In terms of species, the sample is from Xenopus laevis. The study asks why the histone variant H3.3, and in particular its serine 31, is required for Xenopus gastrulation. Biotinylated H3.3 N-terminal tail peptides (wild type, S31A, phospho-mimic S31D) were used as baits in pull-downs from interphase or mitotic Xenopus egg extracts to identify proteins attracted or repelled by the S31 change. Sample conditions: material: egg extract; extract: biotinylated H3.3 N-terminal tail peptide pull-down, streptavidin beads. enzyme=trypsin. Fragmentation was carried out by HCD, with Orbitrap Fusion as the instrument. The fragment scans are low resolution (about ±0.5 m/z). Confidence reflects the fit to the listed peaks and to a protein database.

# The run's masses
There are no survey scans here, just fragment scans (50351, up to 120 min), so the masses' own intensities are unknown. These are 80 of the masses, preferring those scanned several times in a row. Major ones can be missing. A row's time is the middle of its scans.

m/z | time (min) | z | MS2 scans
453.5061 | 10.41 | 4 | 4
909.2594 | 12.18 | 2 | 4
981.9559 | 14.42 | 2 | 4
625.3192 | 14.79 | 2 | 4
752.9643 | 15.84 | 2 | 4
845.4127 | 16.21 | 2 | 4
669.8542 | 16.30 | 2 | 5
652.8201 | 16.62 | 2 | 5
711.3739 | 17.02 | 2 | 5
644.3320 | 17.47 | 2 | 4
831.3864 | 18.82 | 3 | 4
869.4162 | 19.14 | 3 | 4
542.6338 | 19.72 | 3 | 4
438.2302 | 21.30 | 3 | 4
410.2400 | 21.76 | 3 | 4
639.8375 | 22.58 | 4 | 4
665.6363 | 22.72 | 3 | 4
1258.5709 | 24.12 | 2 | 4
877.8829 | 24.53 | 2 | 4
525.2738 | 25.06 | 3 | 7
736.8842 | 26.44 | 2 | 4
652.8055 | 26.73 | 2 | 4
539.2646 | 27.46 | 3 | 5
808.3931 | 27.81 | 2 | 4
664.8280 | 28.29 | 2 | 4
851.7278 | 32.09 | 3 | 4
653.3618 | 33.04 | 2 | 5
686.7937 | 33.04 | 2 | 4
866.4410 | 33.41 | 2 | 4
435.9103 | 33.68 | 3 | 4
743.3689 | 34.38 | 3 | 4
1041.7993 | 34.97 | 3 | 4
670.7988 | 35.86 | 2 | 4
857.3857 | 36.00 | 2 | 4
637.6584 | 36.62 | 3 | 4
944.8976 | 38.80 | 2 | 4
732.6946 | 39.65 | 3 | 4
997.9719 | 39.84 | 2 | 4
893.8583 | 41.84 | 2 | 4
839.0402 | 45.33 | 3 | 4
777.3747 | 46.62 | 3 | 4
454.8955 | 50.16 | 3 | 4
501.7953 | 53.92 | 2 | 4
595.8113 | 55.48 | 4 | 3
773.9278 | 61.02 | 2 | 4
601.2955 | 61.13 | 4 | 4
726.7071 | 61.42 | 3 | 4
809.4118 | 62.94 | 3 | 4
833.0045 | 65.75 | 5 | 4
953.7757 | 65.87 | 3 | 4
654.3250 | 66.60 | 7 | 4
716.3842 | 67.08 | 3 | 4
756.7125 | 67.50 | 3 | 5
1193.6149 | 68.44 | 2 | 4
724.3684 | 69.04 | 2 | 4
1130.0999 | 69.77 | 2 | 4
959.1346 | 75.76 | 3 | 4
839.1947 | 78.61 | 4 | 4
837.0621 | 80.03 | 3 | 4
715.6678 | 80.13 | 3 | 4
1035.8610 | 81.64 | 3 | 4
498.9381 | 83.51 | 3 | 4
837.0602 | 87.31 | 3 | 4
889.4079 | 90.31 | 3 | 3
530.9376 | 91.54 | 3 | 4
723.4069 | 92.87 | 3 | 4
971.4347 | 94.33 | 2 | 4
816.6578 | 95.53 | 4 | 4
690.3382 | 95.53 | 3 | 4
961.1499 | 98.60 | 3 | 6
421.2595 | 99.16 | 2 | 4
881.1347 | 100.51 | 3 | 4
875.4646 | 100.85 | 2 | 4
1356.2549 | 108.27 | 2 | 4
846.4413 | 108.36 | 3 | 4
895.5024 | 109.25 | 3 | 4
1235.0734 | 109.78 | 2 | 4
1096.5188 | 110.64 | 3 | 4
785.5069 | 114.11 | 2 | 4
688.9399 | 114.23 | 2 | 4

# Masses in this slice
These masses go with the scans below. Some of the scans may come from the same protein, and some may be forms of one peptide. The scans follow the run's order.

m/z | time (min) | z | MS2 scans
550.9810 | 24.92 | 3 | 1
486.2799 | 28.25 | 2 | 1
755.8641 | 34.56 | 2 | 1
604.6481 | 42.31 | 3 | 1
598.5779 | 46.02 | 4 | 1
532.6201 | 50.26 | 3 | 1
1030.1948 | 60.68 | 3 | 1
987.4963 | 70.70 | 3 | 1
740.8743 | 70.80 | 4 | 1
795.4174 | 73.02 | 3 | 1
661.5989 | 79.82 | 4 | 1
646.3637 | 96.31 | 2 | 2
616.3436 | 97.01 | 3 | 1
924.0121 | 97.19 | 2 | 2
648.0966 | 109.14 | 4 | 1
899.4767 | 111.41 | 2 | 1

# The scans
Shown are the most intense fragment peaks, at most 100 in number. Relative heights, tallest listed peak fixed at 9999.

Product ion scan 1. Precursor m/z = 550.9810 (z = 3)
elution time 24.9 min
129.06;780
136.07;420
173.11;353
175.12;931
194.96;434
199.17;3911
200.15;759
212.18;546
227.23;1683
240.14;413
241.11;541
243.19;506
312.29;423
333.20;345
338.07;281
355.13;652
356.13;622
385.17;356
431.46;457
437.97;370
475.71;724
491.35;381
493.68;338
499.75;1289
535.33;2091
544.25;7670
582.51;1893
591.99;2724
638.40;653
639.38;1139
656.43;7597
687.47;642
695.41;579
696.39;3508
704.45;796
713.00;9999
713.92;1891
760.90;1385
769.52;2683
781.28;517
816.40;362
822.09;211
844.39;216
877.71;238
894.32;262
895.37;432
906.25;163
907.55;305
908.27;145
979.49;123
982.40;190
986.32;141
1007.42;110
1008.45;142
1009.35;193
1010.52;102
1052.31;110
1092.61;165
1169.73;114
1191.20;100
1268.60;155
Peptide matches:
- LLIELAHSRGVESAR - confident
Peaks accounted for: 713.00 -> y13^2, 544.25 -> y5-NH3, 656.43 -> y12^2, 199.17 -> a2, 591.99 -> y11^2, 769.52 -> y14^2, 535.33 -> y10^2, 582.51 -> b5, 227.23 -> b2, 760.90 -> y14-NH3^2 or y14-H2O^2, 499.75 -> y9^2, 175.12 -> y1, 431.46 -> y8^2, 312.29 -> a3, 333.20 -> y3, 877.71 -> b8

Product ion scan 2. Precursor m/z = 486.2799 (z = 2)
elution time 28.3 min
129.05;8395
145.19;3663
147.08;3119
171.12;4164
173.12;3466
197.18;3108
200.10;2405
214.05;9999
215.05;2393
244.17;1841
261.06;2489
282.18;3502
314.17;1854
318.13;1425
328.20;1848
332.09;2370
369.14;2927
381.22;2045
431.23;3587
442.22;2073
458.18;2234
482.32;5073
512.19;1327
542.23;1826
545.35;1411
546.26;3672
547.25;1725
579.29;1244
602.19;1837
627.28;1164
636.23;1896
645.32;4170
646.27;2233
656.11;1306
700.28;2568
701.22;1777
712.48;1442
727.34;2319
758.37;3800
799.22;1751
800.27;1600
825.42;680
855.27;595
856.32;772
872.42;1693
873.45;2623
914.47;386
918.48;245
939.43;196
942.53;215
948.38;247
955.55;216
Peptide matches:
- VNIVDVANK - tentative
- VNLVDVANK - tentative
Fragments explained for the first candidate: 214.05 -> b2, 129.05 -> y1-H2O, 645.32 -> y6, 758.37 -> y7, 546.26 -> y5, 431.23 -> y4, 147.08 -> y1, 261.06 -> y2, 332.09 -> y3, 646.27 -> y6 iso1, 314.17 -> y3-H2O, 244.17 -> y2-NH3, 547.25 -> y5 iso1, 872.42 -> y8, 627.28 -> y6-H2O, 825.42 -> b8, 855.27 -> y8-NH3

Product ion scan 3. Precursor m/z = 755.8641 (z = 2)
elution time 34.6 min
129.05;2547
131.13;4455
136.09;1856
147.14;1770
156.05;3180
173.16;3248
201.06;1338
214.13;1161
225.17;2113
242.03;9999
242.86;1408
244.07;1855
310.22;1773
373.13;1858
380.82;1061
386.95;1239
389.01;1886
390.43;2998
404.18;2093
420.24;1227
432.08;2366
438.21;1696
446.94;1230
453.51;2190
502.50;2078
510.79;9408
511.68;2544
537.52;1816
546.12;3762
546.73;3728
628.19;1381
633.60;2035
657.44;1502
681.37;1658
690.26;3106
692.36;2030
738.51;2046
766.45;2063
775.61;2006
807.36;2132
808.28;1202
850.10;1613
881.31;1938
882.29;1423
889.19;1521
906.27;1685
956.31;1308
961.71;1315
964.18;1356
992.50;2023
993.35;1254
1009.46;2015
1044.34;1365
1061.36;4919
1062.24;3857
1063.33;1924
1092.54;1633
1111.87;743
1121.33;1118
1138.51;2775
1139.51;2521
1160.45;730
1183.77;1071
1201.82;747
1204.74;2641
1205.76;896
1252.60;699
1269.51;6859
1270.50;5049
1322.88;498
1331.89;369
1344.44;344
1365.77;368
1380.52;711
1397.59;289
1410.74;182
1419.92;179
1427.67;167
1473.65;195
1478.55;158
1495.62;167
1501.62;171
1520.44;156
Peptide matches:
- LQMEQDSLQQYK - confident
Peaks accounted for: 242.03 -> b2, 1269.51 -> y10, 1270.50 -> y10 iso1, 690.26 -> y11-H2O^2, 1138.51 -> y9, 129.05 -> y1-H2O, 1139.51 -> y9 iso1, 225.17 -> b2-NH3, 766.45 -> y6, 992.50 -> y8-NH3, 1009.46 -> y8, 881.31 -> y7, 373.13 -> b3, 136.09 -> Y immonium, 310.22 -> y2, 147.14 -> y1, 438.21 -> y3, 993.35 -> y8-NH3 iso1, 420.24 -> y3-H2O, 214.13 -> a2, 1201.82 -> b10, 1380.52 -> y11-NH3, 1252.60 -> y10-NH3, 1397.59 -> y11

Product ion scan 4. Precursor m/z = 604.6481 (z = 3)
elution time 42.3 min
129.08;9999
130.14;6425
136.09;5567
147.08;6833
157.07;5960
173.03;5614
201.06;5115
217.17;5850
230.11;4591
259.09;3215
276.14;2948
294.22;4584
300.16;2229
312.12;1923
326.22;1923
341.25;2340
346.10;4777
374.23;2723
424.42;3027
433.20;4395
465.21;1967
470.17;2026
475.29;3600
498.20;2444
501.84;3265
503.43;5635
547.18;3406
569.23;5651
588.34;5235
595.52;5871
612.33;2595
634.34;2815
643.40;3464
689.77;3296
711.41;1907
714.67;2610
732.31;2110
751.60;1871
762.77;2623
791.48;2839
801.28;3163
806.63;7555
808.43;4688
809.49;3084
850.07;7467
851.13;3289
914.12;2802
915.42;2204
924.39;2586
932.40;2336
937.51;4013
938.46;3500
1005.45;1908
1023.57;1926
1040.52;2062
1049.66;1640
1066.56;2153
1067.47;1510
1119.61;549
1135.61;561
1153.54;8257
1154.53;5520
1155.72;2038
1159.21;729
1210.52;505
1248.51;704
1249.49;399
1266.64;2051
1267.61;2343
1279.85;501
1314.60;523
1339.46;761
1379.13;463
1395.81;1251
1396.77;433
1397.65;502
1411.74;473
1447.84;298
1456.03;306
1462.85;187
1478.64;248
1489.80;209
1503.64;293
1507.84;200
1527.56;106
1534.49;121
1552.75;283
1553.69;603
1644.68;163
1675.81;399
Peptide matches:
- LSSEELSEEGYLTKVK - confident
Peaks accounted for: 129.08 -> y1-H2O, 1153.54 -> y10, 806.63 -> y14^2, 850.07 -> y15^2, 147.08 -> y1, 173.03 -> a2, 136.09 -> Y immonium, 1154.53 -> y10 iso1, 588.34 -> y5, 201.06 -> b2, 808.43 -> y7, 937.51 -> y8, 475.29 -> y4, 809.49 -> y7 iso1, 791.48 -> y7-NH3, 634.34 -> y11^2, 374.23 -> y3, 762.77 -> y13^2, 1066.56 -> y9, 1266.64 -> y11, 751.60 -> y6, 1067.47 -> y9 iso1, 1395.81 -> y12, 1135.61 -> y10-H2O, 1396.77 -> y12 iso1

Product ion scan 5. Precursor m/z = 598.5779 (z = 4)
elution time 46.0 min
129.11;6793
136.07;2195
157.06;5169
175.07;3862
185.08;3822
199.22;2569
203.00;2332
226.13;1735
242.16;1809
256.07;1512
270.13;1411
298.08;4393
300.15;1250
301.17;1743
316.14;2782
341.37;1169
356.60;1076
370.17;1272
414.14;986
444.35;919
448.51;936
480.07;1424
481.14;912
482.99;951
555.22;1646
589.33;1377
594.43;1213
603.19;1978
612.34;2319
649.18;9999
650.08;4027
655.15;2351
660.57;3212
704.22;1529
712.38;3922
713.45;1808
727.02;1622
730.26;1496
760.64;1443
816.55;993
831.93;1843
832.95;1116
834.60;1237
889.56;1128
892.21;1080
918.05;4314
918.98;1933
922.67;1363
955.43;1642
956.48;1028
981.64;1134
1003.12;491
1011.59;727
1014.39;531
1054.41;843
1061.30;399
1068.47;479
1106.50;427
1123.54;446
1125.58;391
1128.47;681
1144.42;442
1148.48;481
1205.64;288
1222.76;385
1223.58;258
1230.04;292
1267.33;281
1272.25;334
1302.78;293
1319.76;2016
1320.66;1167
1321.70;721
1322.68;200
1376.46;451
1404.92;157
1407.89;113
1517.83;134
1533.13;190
Peptide matches:
- DSLIQGN(deam)GGTKPPAVDKPAILGNK - fairly confident
Peaks accounted for: 129.11 -> y1-H2O, 298.08 -> b3-H2O, 918.05 -> y19^2, 712.38 -> y7, 175.07 -> a2, 185.08 -> b2-H2O, 660.57 -> y13^2, 316.14 -> b3, 655.15 -> y20^3, 203.00 -> b2, 612.34 -> y12^2 or y19^3, 1319.76 -> y13, 713.45 -> y7 iso1, 301.17 -> y3-NH3, 955.43 -> y9, 300.15 -> y3-H2O, 594.43 -> precursor-H2O^4, 1320.66 -> y13 iso1, 956.48 -> y9 iso1, 414.14 -> y4-NH3, 1054.41 -> y10 or b11-H2O, 1123.54 -> b23^2, 1125.58 -> y11, 1222.76 -> y12, 1302.78 -> y13-NH3, 1205.64 -> y12-NH3, 1223.58 -> y12 iso1

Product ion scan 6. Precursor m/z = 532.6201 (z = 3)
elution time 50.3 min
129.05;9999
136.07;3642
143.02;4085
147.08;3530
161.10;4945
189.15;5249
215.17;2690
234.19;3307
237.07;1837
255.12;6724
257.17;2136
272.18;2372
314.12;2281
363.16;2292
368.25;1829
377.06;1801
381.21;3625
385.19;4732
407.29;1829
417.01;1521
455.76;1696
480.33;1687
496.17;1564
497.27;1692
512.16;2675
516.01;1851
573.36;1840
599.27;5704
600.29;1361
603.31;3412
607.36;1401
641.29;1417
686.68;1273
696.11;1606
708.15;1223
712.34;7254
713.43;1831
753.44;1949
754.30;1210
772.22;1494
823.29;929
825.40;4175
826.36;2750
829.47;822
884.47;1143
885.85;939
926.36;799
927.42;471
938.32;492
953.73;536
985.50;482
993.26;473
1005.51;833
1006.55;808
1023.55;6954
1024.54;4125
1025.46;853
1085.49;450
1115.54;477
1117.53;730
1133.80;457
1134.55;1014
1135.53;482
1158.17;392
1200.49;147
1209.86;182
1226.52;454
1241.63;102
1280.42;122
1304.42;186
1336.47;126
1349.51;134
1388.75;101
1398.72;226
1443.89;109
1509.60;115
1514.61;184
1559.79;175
Peptide matches:
- STAGKQPTILSMFSK - confident
Peaks accounted for: 129.05 -> y1-H2O, 712.34 -> y6, 1023.55 -> y9, 599.27 -> y5, 189.15 -> b2, 161.10 -> a2, 825.40 -> y7, 1024.54 -> y9 iso1, 381.21 -> y3, 147.08 -> y1, 234.19 -> y2, 826.36 -> y7 iso1, 512.16 -> y4, 363.16 -> y3-H2O, 753.44 -> b8-H2O, 573.36 -> b6, 713.43 -> y6 iso1, 600.29 -> y5 iso1, 754.30 -> b8-H2O iso1, 884.47 -> b9, 1134.55 -> y10-NH3, 1005.51 -> y9-H2O, 926.36 -> y8, 1135.53 -> y10-NH3 iso1, 927.42 -> y8 iso1

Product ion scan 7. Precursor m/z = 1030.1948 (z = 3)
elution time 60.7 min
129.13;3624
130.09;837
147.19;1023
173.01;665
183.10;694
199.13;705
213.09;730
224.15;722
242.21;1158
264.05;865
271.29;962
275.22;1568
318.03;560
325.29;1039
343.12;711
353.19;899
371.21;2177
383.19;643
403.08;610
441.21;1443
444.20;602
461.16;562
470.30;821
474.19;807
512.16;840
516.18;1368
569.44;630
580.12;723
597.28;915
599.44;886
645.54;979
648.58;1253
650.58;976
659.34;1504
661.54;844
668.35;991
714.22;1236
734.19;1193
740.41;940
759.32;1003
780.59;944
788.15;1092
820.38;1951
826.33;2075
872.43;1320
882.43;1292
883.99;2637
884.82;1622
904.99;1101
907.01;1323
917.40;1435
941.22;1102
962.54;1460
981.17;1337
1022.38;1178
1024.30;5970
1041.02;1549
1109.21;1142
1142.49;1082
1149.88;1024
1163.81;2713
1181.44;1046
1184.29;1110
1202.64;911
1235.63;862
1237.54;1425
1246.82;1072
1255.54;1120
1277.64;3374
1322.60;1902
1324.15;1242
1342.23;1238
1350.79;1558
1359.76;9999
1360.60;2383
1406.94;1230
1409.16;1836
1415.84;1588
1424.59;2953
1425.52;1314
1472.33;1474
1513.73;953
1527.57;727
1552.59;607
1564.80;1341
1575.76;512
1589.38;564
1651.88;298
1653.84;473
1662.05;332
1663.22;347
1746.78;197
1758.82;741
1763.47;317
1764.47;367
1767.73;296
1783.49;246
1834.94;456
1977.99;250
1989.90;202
Peptide matches:
- KIEPELESDATITSHDSSTNGLIDFIKK - confident
Peaks accounted for: 1359.76 -> y25^2, 129.13 -> y1-H2O, 1277.64 -> b24^2, 1424.59 -> y26^2, 1163.81 -> b22^2, 883.99 -> b16^2, 371.21 -> b3, 826.33 -> b15^2, 1322.60 -> y12, 275.22 -> y2, 1350.79 -> y25-H2O^2 or b25^2, 907.01 -> y25^3, 882.43 -> y16^2, 1342.23 -> b25-H2O^2, 714.22 -> b13^2, 242.21 -> b2, 788.15 -> y14^2, 1246.82 -> y23^2, 147.19 -> y1, 597.28 -> b5, 353.19 -> b3-H2O, 1235.63 -> y11, 580.12 -> b5-NH3, 224.15 -> b2-H2O, 343.12 -> a3, 1651.88 -> b15

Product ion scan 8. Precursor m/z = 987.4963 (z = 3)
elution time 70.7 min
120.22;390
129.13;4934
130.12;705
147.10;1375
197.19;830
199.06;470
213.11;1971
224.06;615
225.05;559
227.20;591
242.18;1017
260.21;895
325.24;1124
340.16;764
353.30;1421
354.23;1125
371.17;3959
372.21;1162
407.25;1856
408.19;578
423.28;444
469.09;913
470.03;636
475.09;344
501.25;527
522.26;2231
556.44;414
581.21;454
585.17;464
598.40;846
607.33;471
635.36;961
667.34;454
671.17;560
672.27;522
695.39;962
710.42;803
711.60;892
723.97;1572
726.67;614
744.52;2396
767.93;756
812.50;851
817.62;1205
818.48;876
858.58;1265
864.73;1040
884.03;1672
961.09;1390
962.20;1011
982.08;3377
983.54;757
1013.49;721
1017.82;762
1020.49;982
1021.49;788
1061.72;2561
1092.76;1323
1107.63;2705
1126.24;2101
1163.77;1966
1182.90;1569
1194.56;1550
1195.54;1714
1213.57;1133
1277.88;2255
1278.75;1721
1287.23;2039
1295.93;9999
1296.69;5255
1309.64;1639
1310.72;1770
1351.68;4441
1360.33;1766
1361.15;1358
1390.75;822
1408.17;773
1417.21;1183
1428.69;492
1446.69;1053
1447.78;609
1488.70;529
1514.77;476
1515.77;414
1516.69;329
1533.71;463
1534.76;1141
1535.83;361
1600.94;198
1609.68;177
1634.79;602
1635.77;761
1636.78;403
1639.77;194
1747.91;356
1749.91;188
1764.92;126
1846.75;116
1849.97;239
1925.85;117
Against scan 7, the neutral mass is about 128.10 Da lighter. Recurring here: that scan's b2, b3, b16^2, b22^2, b24^2 and y1. Moved by the same mass, divided by the ion's charge: scan 7's y11 to 1107.63 (y10 here), y12 to 1194.56 (y11 here), y14^2 to 723.97 (y13^2 here), y23^2 to 1182.90 (y22^2 here), y25^2 to 1295.93 (y24^2 here).
Peptide matches:
- KIEPELESDATITSHDSSTNGLIDFIK - confident
Peaks accounted for: 1295.93 -> y24^2, 129.13 -> y1-H2O, 371.17 -> b3, 1107.63 -> y10, 1061.72 -> y20^2, 1277.88 -> b24^2, 522.26 -> y4, 1126.24 -> y21^2, 1163.77 -> b22^2, 407.25 -> y3, 1360.33 -> y25^2, 1195.54 -> b11-H2O, 884.03 -> b16^2, 1309.64 -> y12, 723.97 -> y13^2, 1182.90 -> y22^2, 1194.56 -> y11, 353.30 -> b3-H2O, 147.10 -> y1, 817.62 -> b15-H2O^2 or y15^2, 372.21 -> b3 iso1, 1213.57 -> b11, 1446.69 -> y13, 242.18 -> b2, 1020.49 -> y9, 635.36 -> y5, 260.21 -> y2, 710.42 -> b6, 1635.77 -> y15 iso1, 224.06 -> b2-H2O, 1447.78 -> y13 iso1, 1634.79 -> y15, 408.19 -> y3 iso1, 1428.69 -> y13-H2O, 1514.77 -> b14, 607.33 -> b11^2, 1533.71 -> y14, 1515.77 -> b14 iso1, 1747.91 -> y16

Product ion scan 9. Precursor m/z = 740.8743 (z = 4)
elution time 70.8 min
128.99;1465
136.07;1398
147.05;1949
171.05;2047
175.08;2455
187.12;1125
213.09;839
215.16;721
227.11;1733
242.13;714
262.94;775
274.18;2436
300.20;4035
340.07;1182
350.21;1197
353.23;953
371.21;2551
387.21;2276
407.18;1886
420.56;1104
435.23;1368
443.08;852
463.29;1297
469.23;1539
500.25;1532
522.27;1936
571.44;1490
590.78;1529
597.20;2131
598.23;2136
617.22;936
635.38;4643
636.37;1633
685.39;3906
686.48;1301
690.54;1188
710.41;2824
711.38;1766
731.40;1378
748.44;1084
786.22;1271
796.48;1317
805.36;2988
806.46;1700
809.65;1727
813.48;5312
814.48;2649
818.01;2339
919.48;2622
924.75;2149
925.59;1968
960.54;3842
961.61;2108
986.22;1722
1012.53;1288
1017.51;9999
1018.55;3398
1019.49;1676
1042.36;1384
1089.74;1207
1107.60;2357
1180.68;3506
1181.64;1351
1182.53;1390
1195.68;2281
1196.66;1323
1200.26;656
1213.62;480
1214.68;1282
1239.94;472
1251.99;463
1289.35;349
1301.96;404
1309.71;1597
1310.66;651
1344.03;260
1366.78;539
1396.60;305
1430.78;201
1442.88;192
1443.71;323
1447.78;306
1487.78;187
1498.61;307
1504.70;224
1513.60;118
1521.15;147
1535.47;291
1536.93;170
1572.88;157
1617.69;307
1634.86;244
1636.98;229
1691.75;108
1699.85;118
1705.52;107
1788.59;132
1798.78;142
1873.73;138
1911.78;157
The same neutral mass as scan 8, in a different charge state and at about the same time. Shared peaks include that scan's y1, y3, y4, y5, y10, y12, y15 and y22^2.
Peptide matches:
- KIEPELESDATITSHDSSTNGLIDFIK - confident
Peaks accounted for: 1017.51 -> y19^2, 635.38 -> y5, 960.54 -> y18^2, 805.36 -> y7, 710.41 -> b6, 919.48 -> y8, 371.21 -> b3, 1107.60 -> y10, 818.01 -> y15^2, 597.20 -> b5, 147.05 -> y1, 522.27 -> y4, 407.18 -> y3, 806.46 -> y7 iso1, 636.37 -> y5 iso1, 1309.71 -> y12, 1182.53 -> y22^2, 731.40 -> y6-NH3, 1012.53 -> b19-H2O^2, 420.56 -> b7^2, 748.44 -> y6, 353.23 -> b3-H2O, 1310.66 -> y12 iso1, 1213.62 -> b11, 1617.69 -> y15-NH3, 1634.86 -> y15

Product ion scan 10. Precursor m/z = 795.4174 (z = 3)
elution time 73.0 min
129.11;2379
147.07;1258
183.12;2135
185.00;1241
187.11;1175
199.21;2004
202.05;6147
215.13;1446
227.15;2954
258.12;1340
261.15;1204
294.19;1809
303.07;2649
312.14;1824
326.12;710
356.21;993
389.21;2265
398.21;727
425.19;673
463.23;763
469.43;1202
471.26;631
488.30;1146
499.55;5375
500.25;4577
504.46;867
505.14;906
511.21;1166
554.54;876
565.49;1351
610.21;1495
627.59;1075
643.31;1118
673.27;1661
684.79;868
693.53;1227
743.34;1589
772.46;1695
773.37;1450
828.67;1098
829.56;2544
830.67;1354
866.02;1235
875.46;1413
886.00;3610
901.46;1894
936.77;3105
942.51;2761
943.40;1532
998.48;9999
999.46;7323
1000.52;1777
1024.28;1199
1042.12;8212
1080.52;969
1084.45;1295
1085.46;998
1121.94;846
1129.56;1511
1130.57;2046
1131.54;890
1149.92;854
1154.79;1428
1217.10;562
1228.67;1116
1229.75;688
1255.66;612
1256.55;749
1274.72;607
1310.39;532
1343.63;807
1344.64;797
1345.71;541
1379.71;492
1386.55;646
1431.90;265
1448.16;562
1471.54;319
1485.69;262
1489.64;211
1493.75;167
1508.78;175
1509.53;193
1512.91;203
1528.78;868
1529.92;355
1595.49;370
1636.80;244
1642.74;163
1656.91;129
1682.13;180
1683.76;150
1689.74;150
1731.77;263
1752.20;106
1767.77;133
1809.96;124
Peptide matches:
- SNTPITLEGKDVMPEVNAVLEK - confident
Peaks accounted for: 998.48 -> y9, 999.46 -> y9 iso1, 202.05 -> b2, 499.55 -> y9^2, 886.00 -> y16^2, 936.77 -> y17^2, 303.07 -> b3, 829.56 -> y15^2, 129.11 -> y1-H2O, 389.21 -> y3, 901.46 -> y8, 772.46 -> y7, 673.27 -> y6, 1129.56 -> y10, 565.49 -> y10^2, 258.12 -> y2-H2O, 147.07 -> y1, 185.00 -> b2-NH3, 488.30 -> y4, 1228.67 -> y11, 684.79 -> b13-H2O^2, 1528.78 -> y14, 1343.63 -> y12, 1344.64 -> y12 iso1, 1229.75 -> y11 iso1, 1386.55 -> b13, 471.26 -> y4-NH3, 1255.66 -> b12, 1529.92 -> y14 iso1

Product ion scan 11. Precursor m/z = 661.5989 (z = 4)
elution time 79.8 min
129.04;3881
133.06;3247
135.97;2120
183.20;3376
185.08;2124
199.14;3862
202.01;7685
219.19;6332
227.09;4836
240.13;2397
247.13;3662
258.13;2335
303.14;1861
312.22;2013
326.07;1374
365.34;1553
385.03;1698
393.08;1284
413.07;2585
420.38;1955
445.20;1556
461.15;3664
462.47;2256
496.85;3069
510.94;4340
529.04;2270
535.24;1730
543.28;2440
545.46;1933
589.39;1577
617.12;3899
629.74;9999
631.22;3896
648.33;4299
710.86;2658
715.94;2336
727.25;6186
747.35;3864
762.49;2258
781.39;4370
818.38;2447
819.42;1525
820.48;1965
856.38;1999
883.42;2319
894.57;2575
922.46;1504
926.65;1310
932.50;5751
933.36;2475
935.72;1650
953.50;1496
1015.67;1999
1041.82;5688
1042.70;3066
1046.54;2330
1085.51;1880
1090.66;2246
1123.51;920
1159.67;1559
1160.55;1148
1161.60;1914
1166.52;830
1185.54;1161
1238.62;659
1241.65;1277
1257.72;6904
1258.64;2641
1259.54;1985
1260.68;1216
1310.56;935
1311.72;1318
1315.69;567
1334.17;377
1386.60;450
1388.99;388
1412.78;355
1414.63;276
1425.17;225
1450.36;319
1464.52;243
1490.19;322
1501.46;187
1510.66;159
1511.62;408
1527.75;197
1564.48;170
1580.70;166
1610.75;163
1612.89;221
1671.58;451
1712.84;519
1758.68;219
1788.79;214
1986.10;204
Compared with scan 10, the neutral mass is about 259.14 Da heavier. Shared peaks include scan 10's b2, b3 and b13. Shifted by that mass, divided by the ion's charge: that scan's y3 to 648.33 (y5 here), y4 to 747.35 (y6 here), y6 to 932.50 (y8 here), y9 to 1257.72 (y11 here), y16^2 to 1015.67 (y18^2 here).
Peptide matches:
- SNTPITLEGKDVMPEVNAVLEKMK - confident
Peaks accounted for: 629.74 -> y11^2, 202.01 -> b2, 1257.72 -> y11, 727.25 -> b7, 932.50 -> y8, 781.39 -> y21^3, 648.33 -> y5, 129.04 -> y1-H2O, 747.35 -> y6, 496.85 -> y13^3, 1258.64 -> y11 iso1, 894.57 -> y16^2, 933.36 -> y8 iso1, 818.38 -> y7, 1046.54 -> b20-NH3^2 or b20-H2O^2, 185.08 -> b2-NH3, 856.38 -> b8 or b16^2, 1015.67 -> y18^2, 303.14 -> b3, 535.24 -> y4, 819.42 -> y7 iso1, 1238.62 -> b12-NH3, 1712.84 -> y15-H2O, 1386.60 -> b13, 1612.89 -> b15

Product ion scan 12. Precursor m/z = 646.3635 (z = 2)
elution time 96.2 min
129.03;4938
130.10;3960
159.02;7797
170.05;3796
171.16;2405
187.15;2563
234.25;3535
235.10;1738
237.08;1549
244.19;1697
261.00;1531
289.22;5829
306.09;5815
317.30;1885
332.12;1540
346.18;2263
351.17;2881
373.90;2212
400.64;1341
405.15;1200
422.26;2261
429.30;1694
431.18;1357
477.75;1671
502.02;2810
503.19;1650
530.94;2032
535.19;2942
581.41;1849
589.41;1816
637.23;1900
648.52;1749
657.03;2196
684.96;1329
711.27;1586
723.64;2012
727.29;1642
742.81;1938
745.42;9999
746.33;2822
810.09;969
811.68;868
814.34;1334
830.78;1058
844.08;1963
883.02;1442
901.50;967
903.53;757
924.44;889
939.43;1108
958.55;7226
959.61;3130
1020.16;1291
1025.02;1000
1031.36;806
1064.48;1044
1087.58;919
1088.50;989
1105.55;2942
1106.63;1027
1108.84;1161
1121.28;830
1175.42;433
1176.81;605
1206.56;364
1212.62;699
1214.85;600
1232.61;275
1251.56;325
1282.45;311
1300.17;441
Peptide matches:
- WFGGVPLIAFGK - confident
Peaks accounted for: 745.42 -> y7, 958.55 -> y10, 306.09 -> a2, 129.03 -> y1-H2O, 959.61 -> y10 iso1, 535.19 -> y5, 1105.55 -> y11, 351.17 -> y3, 746.33 -> y7 iso1, 187.15 -> y2-NH3, 422.26 -> y4, 637.23 -> precursor-H2O^2, 648.52 -> y6, 405.15 -> y4-NH3, 1106.63 -> y11 iso1, 1088.50 -> b10, 901.50 -> y9

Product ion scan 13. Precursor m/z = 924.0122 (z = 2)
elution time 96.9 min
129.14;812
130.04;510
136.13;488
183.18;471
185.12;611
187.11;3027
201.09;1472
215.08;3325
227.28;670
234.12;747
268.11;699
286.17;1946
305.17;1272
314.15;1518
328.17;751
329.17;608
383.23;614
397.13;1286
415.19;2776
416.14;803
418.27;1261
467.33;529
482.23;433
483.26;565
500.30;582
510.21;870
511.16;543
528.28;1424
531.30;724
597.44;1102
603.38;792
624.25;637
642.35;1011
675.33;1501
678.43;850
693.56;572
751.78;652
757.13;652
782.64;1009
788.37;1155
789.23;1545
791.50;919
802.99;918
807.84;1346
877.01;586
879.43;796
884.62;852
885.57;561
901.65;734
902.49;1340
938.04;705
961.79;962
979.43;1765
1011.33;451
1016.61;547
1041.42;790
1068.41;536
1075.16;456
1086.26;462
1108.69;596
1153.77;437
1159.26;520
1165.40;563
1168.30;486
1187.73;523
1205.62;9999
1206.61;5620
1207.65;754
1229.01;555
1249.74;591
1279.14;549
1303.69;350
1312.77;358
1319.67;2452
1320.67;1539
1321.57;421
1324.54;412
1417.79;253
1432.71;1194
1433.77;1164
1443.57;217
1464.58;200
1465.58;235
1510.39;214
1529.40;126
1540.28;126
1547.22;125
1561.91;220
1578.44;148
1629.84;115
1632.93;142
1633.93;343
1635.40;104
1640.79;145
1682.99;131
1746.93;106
Peptide matches:
- TLAELNPETSLFIIASK - confident
Peaks accounted for: 1205.62 -> y11, 1206.61 -> y11 iso1, 215.08 -> b2, 187.11 -> a2, 415.19 -> b4, 1319.67 -> y12, 286.17 -> b3, 979.43 -> y9, 1320.67 -> y12 iso1, 528.28 -> b5, 397.13 -> b4-H2O, 305.17 -> y3, 418.27 -> y4, 1432.71 -> y13, 1433.77 -> y13 iso1, 642.35 -> b6, 791.50 -> y7, 510.21 -> b5-H2O, 678.43 -> y6, 129.14 -> y1-H2O, 416.14 -> b4 iso1, 603.38 -> y11^2, 234.12 -> y2, 531.30 -> y5, 268.11 -> b3-H2O, 624.25 -> b6-H2O, 1108.69 -> y10, 500.30 -> a5, 1187.73 -> y11-H2O, 1561.91 -> y14

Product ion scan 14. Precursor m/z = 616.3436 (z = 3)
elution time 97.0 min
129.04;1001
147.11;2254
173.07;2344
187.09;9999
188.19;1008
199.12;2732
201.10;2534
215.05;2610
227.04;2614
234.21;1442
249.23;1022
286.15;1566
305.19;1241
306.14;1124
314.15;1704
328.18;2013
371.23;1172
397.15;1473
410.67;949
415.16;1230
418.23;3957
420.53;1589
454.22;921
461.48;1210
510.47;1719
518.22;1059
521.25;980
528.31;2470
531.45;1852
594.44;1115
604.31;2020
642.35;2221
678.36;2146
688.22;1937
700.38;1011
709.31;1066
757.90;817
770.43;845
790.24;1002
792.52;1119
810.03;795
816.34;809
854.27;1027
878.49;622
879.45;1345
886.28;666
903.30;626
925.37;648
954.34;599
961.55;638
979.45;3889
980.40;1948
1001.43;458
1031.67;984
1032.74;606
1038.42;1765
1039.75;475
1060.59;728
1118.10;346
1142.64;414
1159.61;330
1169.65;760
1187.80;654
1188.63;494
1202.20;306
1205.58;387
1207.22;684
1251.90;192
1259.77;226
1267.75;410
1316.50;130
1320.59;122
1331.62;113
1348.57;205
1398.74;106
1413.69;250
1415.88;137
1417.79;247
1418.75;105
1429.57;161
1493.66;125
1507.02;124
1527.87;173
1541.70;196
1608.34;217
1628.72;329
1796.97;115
The same neutral mass as scan 13, at another charge and at about the same time. Recurring here: that scan's b6, y2, y3, y4, y5, y6, y9 and y11.
Peptide matches:
- TLAELNPETSLFIIASK - confident
Peaks accounted for: 187.09 -> a2, 418.23 -> y4, 979.45 -> y9, 215.05 -> b2, 528.31 -> b5, 147.11 -> y1, 642.35 -> b6, 678.36 -> y6, 980.40 -> y9 iso1, 531.45 -> y5, 286.15 -> b3, 397.15 -> b4-H2O, 234.21 -> y2, 305.19 -> y3, 415.16 -> b4, 594.44 -> y11-H2O^2, 129.04 -> y1-H2O, 1169.65 -> b11, 961.55 -> y9-H2O, 878.49 -> y8, 1205.58 -> y11

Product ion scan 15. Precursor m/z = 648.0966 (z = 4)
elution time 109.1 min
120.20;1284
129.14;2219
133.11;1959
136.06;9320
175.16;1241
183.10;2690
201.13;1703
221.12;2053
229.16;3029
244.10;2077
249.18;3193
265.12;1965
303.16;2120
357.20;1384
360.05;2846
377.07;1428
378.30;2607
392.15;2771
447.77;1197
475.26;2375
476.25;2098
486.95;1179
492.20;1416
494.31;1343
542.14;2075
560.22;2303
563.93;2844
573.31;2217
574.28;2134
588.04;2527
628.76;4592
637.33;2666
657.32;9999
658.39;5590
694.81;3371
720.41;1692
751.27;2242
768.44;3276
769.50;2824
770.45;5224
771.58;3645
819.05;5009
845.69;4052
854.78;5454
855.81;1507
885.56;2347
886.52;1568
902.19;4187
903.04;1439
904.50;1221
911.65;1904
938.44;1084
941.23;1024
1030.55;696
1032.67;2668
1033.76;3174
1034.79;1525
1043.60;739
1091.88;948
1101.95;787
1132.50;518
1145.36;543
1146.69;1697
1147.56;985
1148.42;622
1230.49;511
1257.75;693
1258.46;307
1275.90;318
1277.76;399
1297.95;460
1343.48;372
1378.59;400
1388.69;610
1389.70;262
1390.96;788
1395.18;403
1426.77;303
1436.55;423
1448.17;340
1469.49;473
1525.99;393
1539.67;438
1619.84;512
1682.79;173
Peptide matches:
- LDYITYLATFDQLFDIPKERK - confident
Peaks accounted for: 657.32 -> y5, 136.06 -> Y immonium, 658.39 -> y5 iso1, 854.78 -> y14^2, 770.45 -> y6, 819.05 -> y13^2, 845.69 -> y14-H2O^2, 694.81 -> y11^2, 768.44 -> y12^2, 229.16 -> b2, 392.15 -> b3, 1032.67 -> y8, 637.33 -> y10^2, 885.56 -> y7, 560.22 -> y4, 751.27 -> b6-H2O, 129.14 -> y1-H2O, 573.31 -> y9^2, 303.16 -> y2, 201.13 -> a2, 886.52 -> y7 iso1, 120.20 -> F immonium, 1388.69 -> y11, 1619.84 -> y13-NH3, 1539.67 -> b13-H2O, 1426.77 -> b12-H2O, 1389.70 -> y11 iso1

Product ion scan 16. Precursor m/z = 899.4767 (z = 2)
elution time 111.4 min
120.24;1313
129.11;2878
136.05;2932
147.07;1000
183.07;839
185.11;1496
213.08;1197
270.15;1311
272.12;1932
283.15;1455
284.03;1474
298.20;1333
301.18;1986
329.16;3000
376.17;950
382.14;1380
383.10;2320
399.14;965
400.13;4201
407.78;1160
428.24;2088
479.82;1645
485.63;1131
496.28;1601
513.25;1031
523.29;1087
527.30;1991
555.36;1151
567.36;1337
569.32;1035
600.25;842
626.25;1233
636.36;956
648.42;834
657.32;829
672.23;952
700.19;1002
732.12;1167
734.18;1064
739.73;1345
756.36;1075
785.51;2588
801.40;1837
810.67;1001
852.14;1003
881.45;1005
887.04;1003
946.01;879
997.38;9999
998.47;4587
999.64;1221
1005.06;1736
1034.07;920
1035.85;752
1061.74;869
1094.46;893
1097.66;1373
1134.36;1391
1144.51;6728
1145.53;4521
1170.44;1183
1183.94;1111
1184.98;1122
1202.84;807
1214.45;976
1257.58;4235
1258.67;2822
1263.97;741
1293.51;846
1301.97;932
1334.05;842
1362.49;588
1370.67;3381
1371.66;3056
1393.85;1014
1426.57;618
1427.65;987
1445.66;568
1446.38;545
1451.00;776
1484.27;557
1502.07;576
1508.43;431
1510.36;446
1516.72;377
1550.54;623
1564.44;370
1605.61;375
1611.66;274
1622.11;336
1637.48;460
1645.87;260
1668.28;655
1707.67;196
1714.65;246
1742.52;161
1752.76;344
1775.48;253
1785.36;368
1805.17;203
Peptide matches:
- VGDGVLLFPDAFSFSVK - confident
Peaks accounted for: 997.38 -> y9, 1144.51 -> y10, 998.47 -> y9 iso1, 1145.53 -> y10 iso1, 1257.58 -> y11, 400.13 -> a5, 1370.67 -> y12, 1371.66 -> y12 iso1, 329.16 -> b4, 129.11 -> a2 or y1-H2O, 1258.67 -> y11 iso1, 785.51 -> y7, 428.24 -> b5, 301.18 -> a4, 272.12 -> b3, 801.40 -> b8, 567.36 -> y5, 120.24 -> F immonium, 626.25 -> a7, 523.29 -> b6-H2O, 513.25 -> a6, 147.07 -> y1, 636.36 -> b7-H2O

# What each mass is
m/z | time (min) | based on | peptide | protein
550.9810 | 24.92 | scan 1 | LLIELAHSRGVESAR | gpi.L
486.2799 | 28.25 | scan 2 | VNIVDVANK (I or L uncertain) | RanBP-type and C3HC4-type zinc finger-containing protein 1 (A0A8J1L4Y5)
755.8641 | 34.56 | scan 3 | LQMEQDSLQQYK | RanBP-type and C3HC4-type zinc finger-containing protein 1 (A0A8J1L4Y5)
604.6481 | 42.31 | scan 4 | LSSEELSEEGYLTKVK | a variant or close relative of DNA (cytosine-5)-methyltransferase (A0A974D9W2)
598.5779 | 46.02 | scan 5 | DSLIQGN(deam)GGTKPPAVDKPAILGNK | RanBP-type and C3HC4-type zinc finger-containing protein 1 (A0A8J1L4Y5)
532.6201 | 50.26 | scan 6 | STAGKQPTILSMFSK | a variant or close relative of DNA (cytosine-5)-methyltransferase (A0A974D9W2)
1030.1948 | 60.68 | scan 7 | KIEPELESDATITSHDSSTNGLIDFIKK | gpi.L
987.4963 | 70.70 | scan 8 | KIEPELESDATITSHDSSTNGLIDFIK | gpi.L
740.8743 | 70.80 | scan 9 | KIEPELESDATITSHDSSTNGLIDFIK | gpi.L
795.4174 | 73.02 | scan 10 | SNTPITLEGKDVMPEVNAVLEK | gpi.L
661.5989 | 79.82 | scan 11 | SNTPITLEGKDVMPEVNAVLEKMK | gpi.L
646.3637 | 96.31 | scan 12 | WFGGVPLIAFGK | NADH dehydrogenase [ubiquinone] 1 alpha subcomplex subunit 9, mitochondrial (Q7ZXA7)
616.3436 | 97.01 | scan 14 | TLAELNPETSLFIIASK | gpi.L
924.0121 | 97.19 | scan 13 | TLAELNPETSLFIIASK | gpi.L
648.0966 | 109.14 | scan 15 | LDYITYLATFDQLFDIPKERK | sf3a3.S
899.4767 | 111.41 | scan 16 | VGDGVLLFPDAFSFSVK | a variant or close relative of DNA (cytosine-5)-methyltransferase (A0A974D9W2)

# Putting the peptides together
- Scans 1, 7, 8, 9, 10, 11, 13 and 14: 6 peptides of Glucose-6-phosphate isomerase (gpi.L, A0A1L8GL32). These scans cover residues 66-80, 106-129, 194-210 and 523-550 of its 553 residues.
- Scans 2, 3 and 5: 3 peptides of RanBP-type and C3HC4-type zinc finger-containing protein 1 (LOC108695474, A0A8J1L4Y5). These scans cover residues 111-134, 330-338 and 402-413 of its 711 residues.
- Scans 4, 6 and 16: 3 peptides of DNA (cytosine-5)-methyltransferase (XELAEV_18021625mg, A0A974D9W2) or of its close relatives.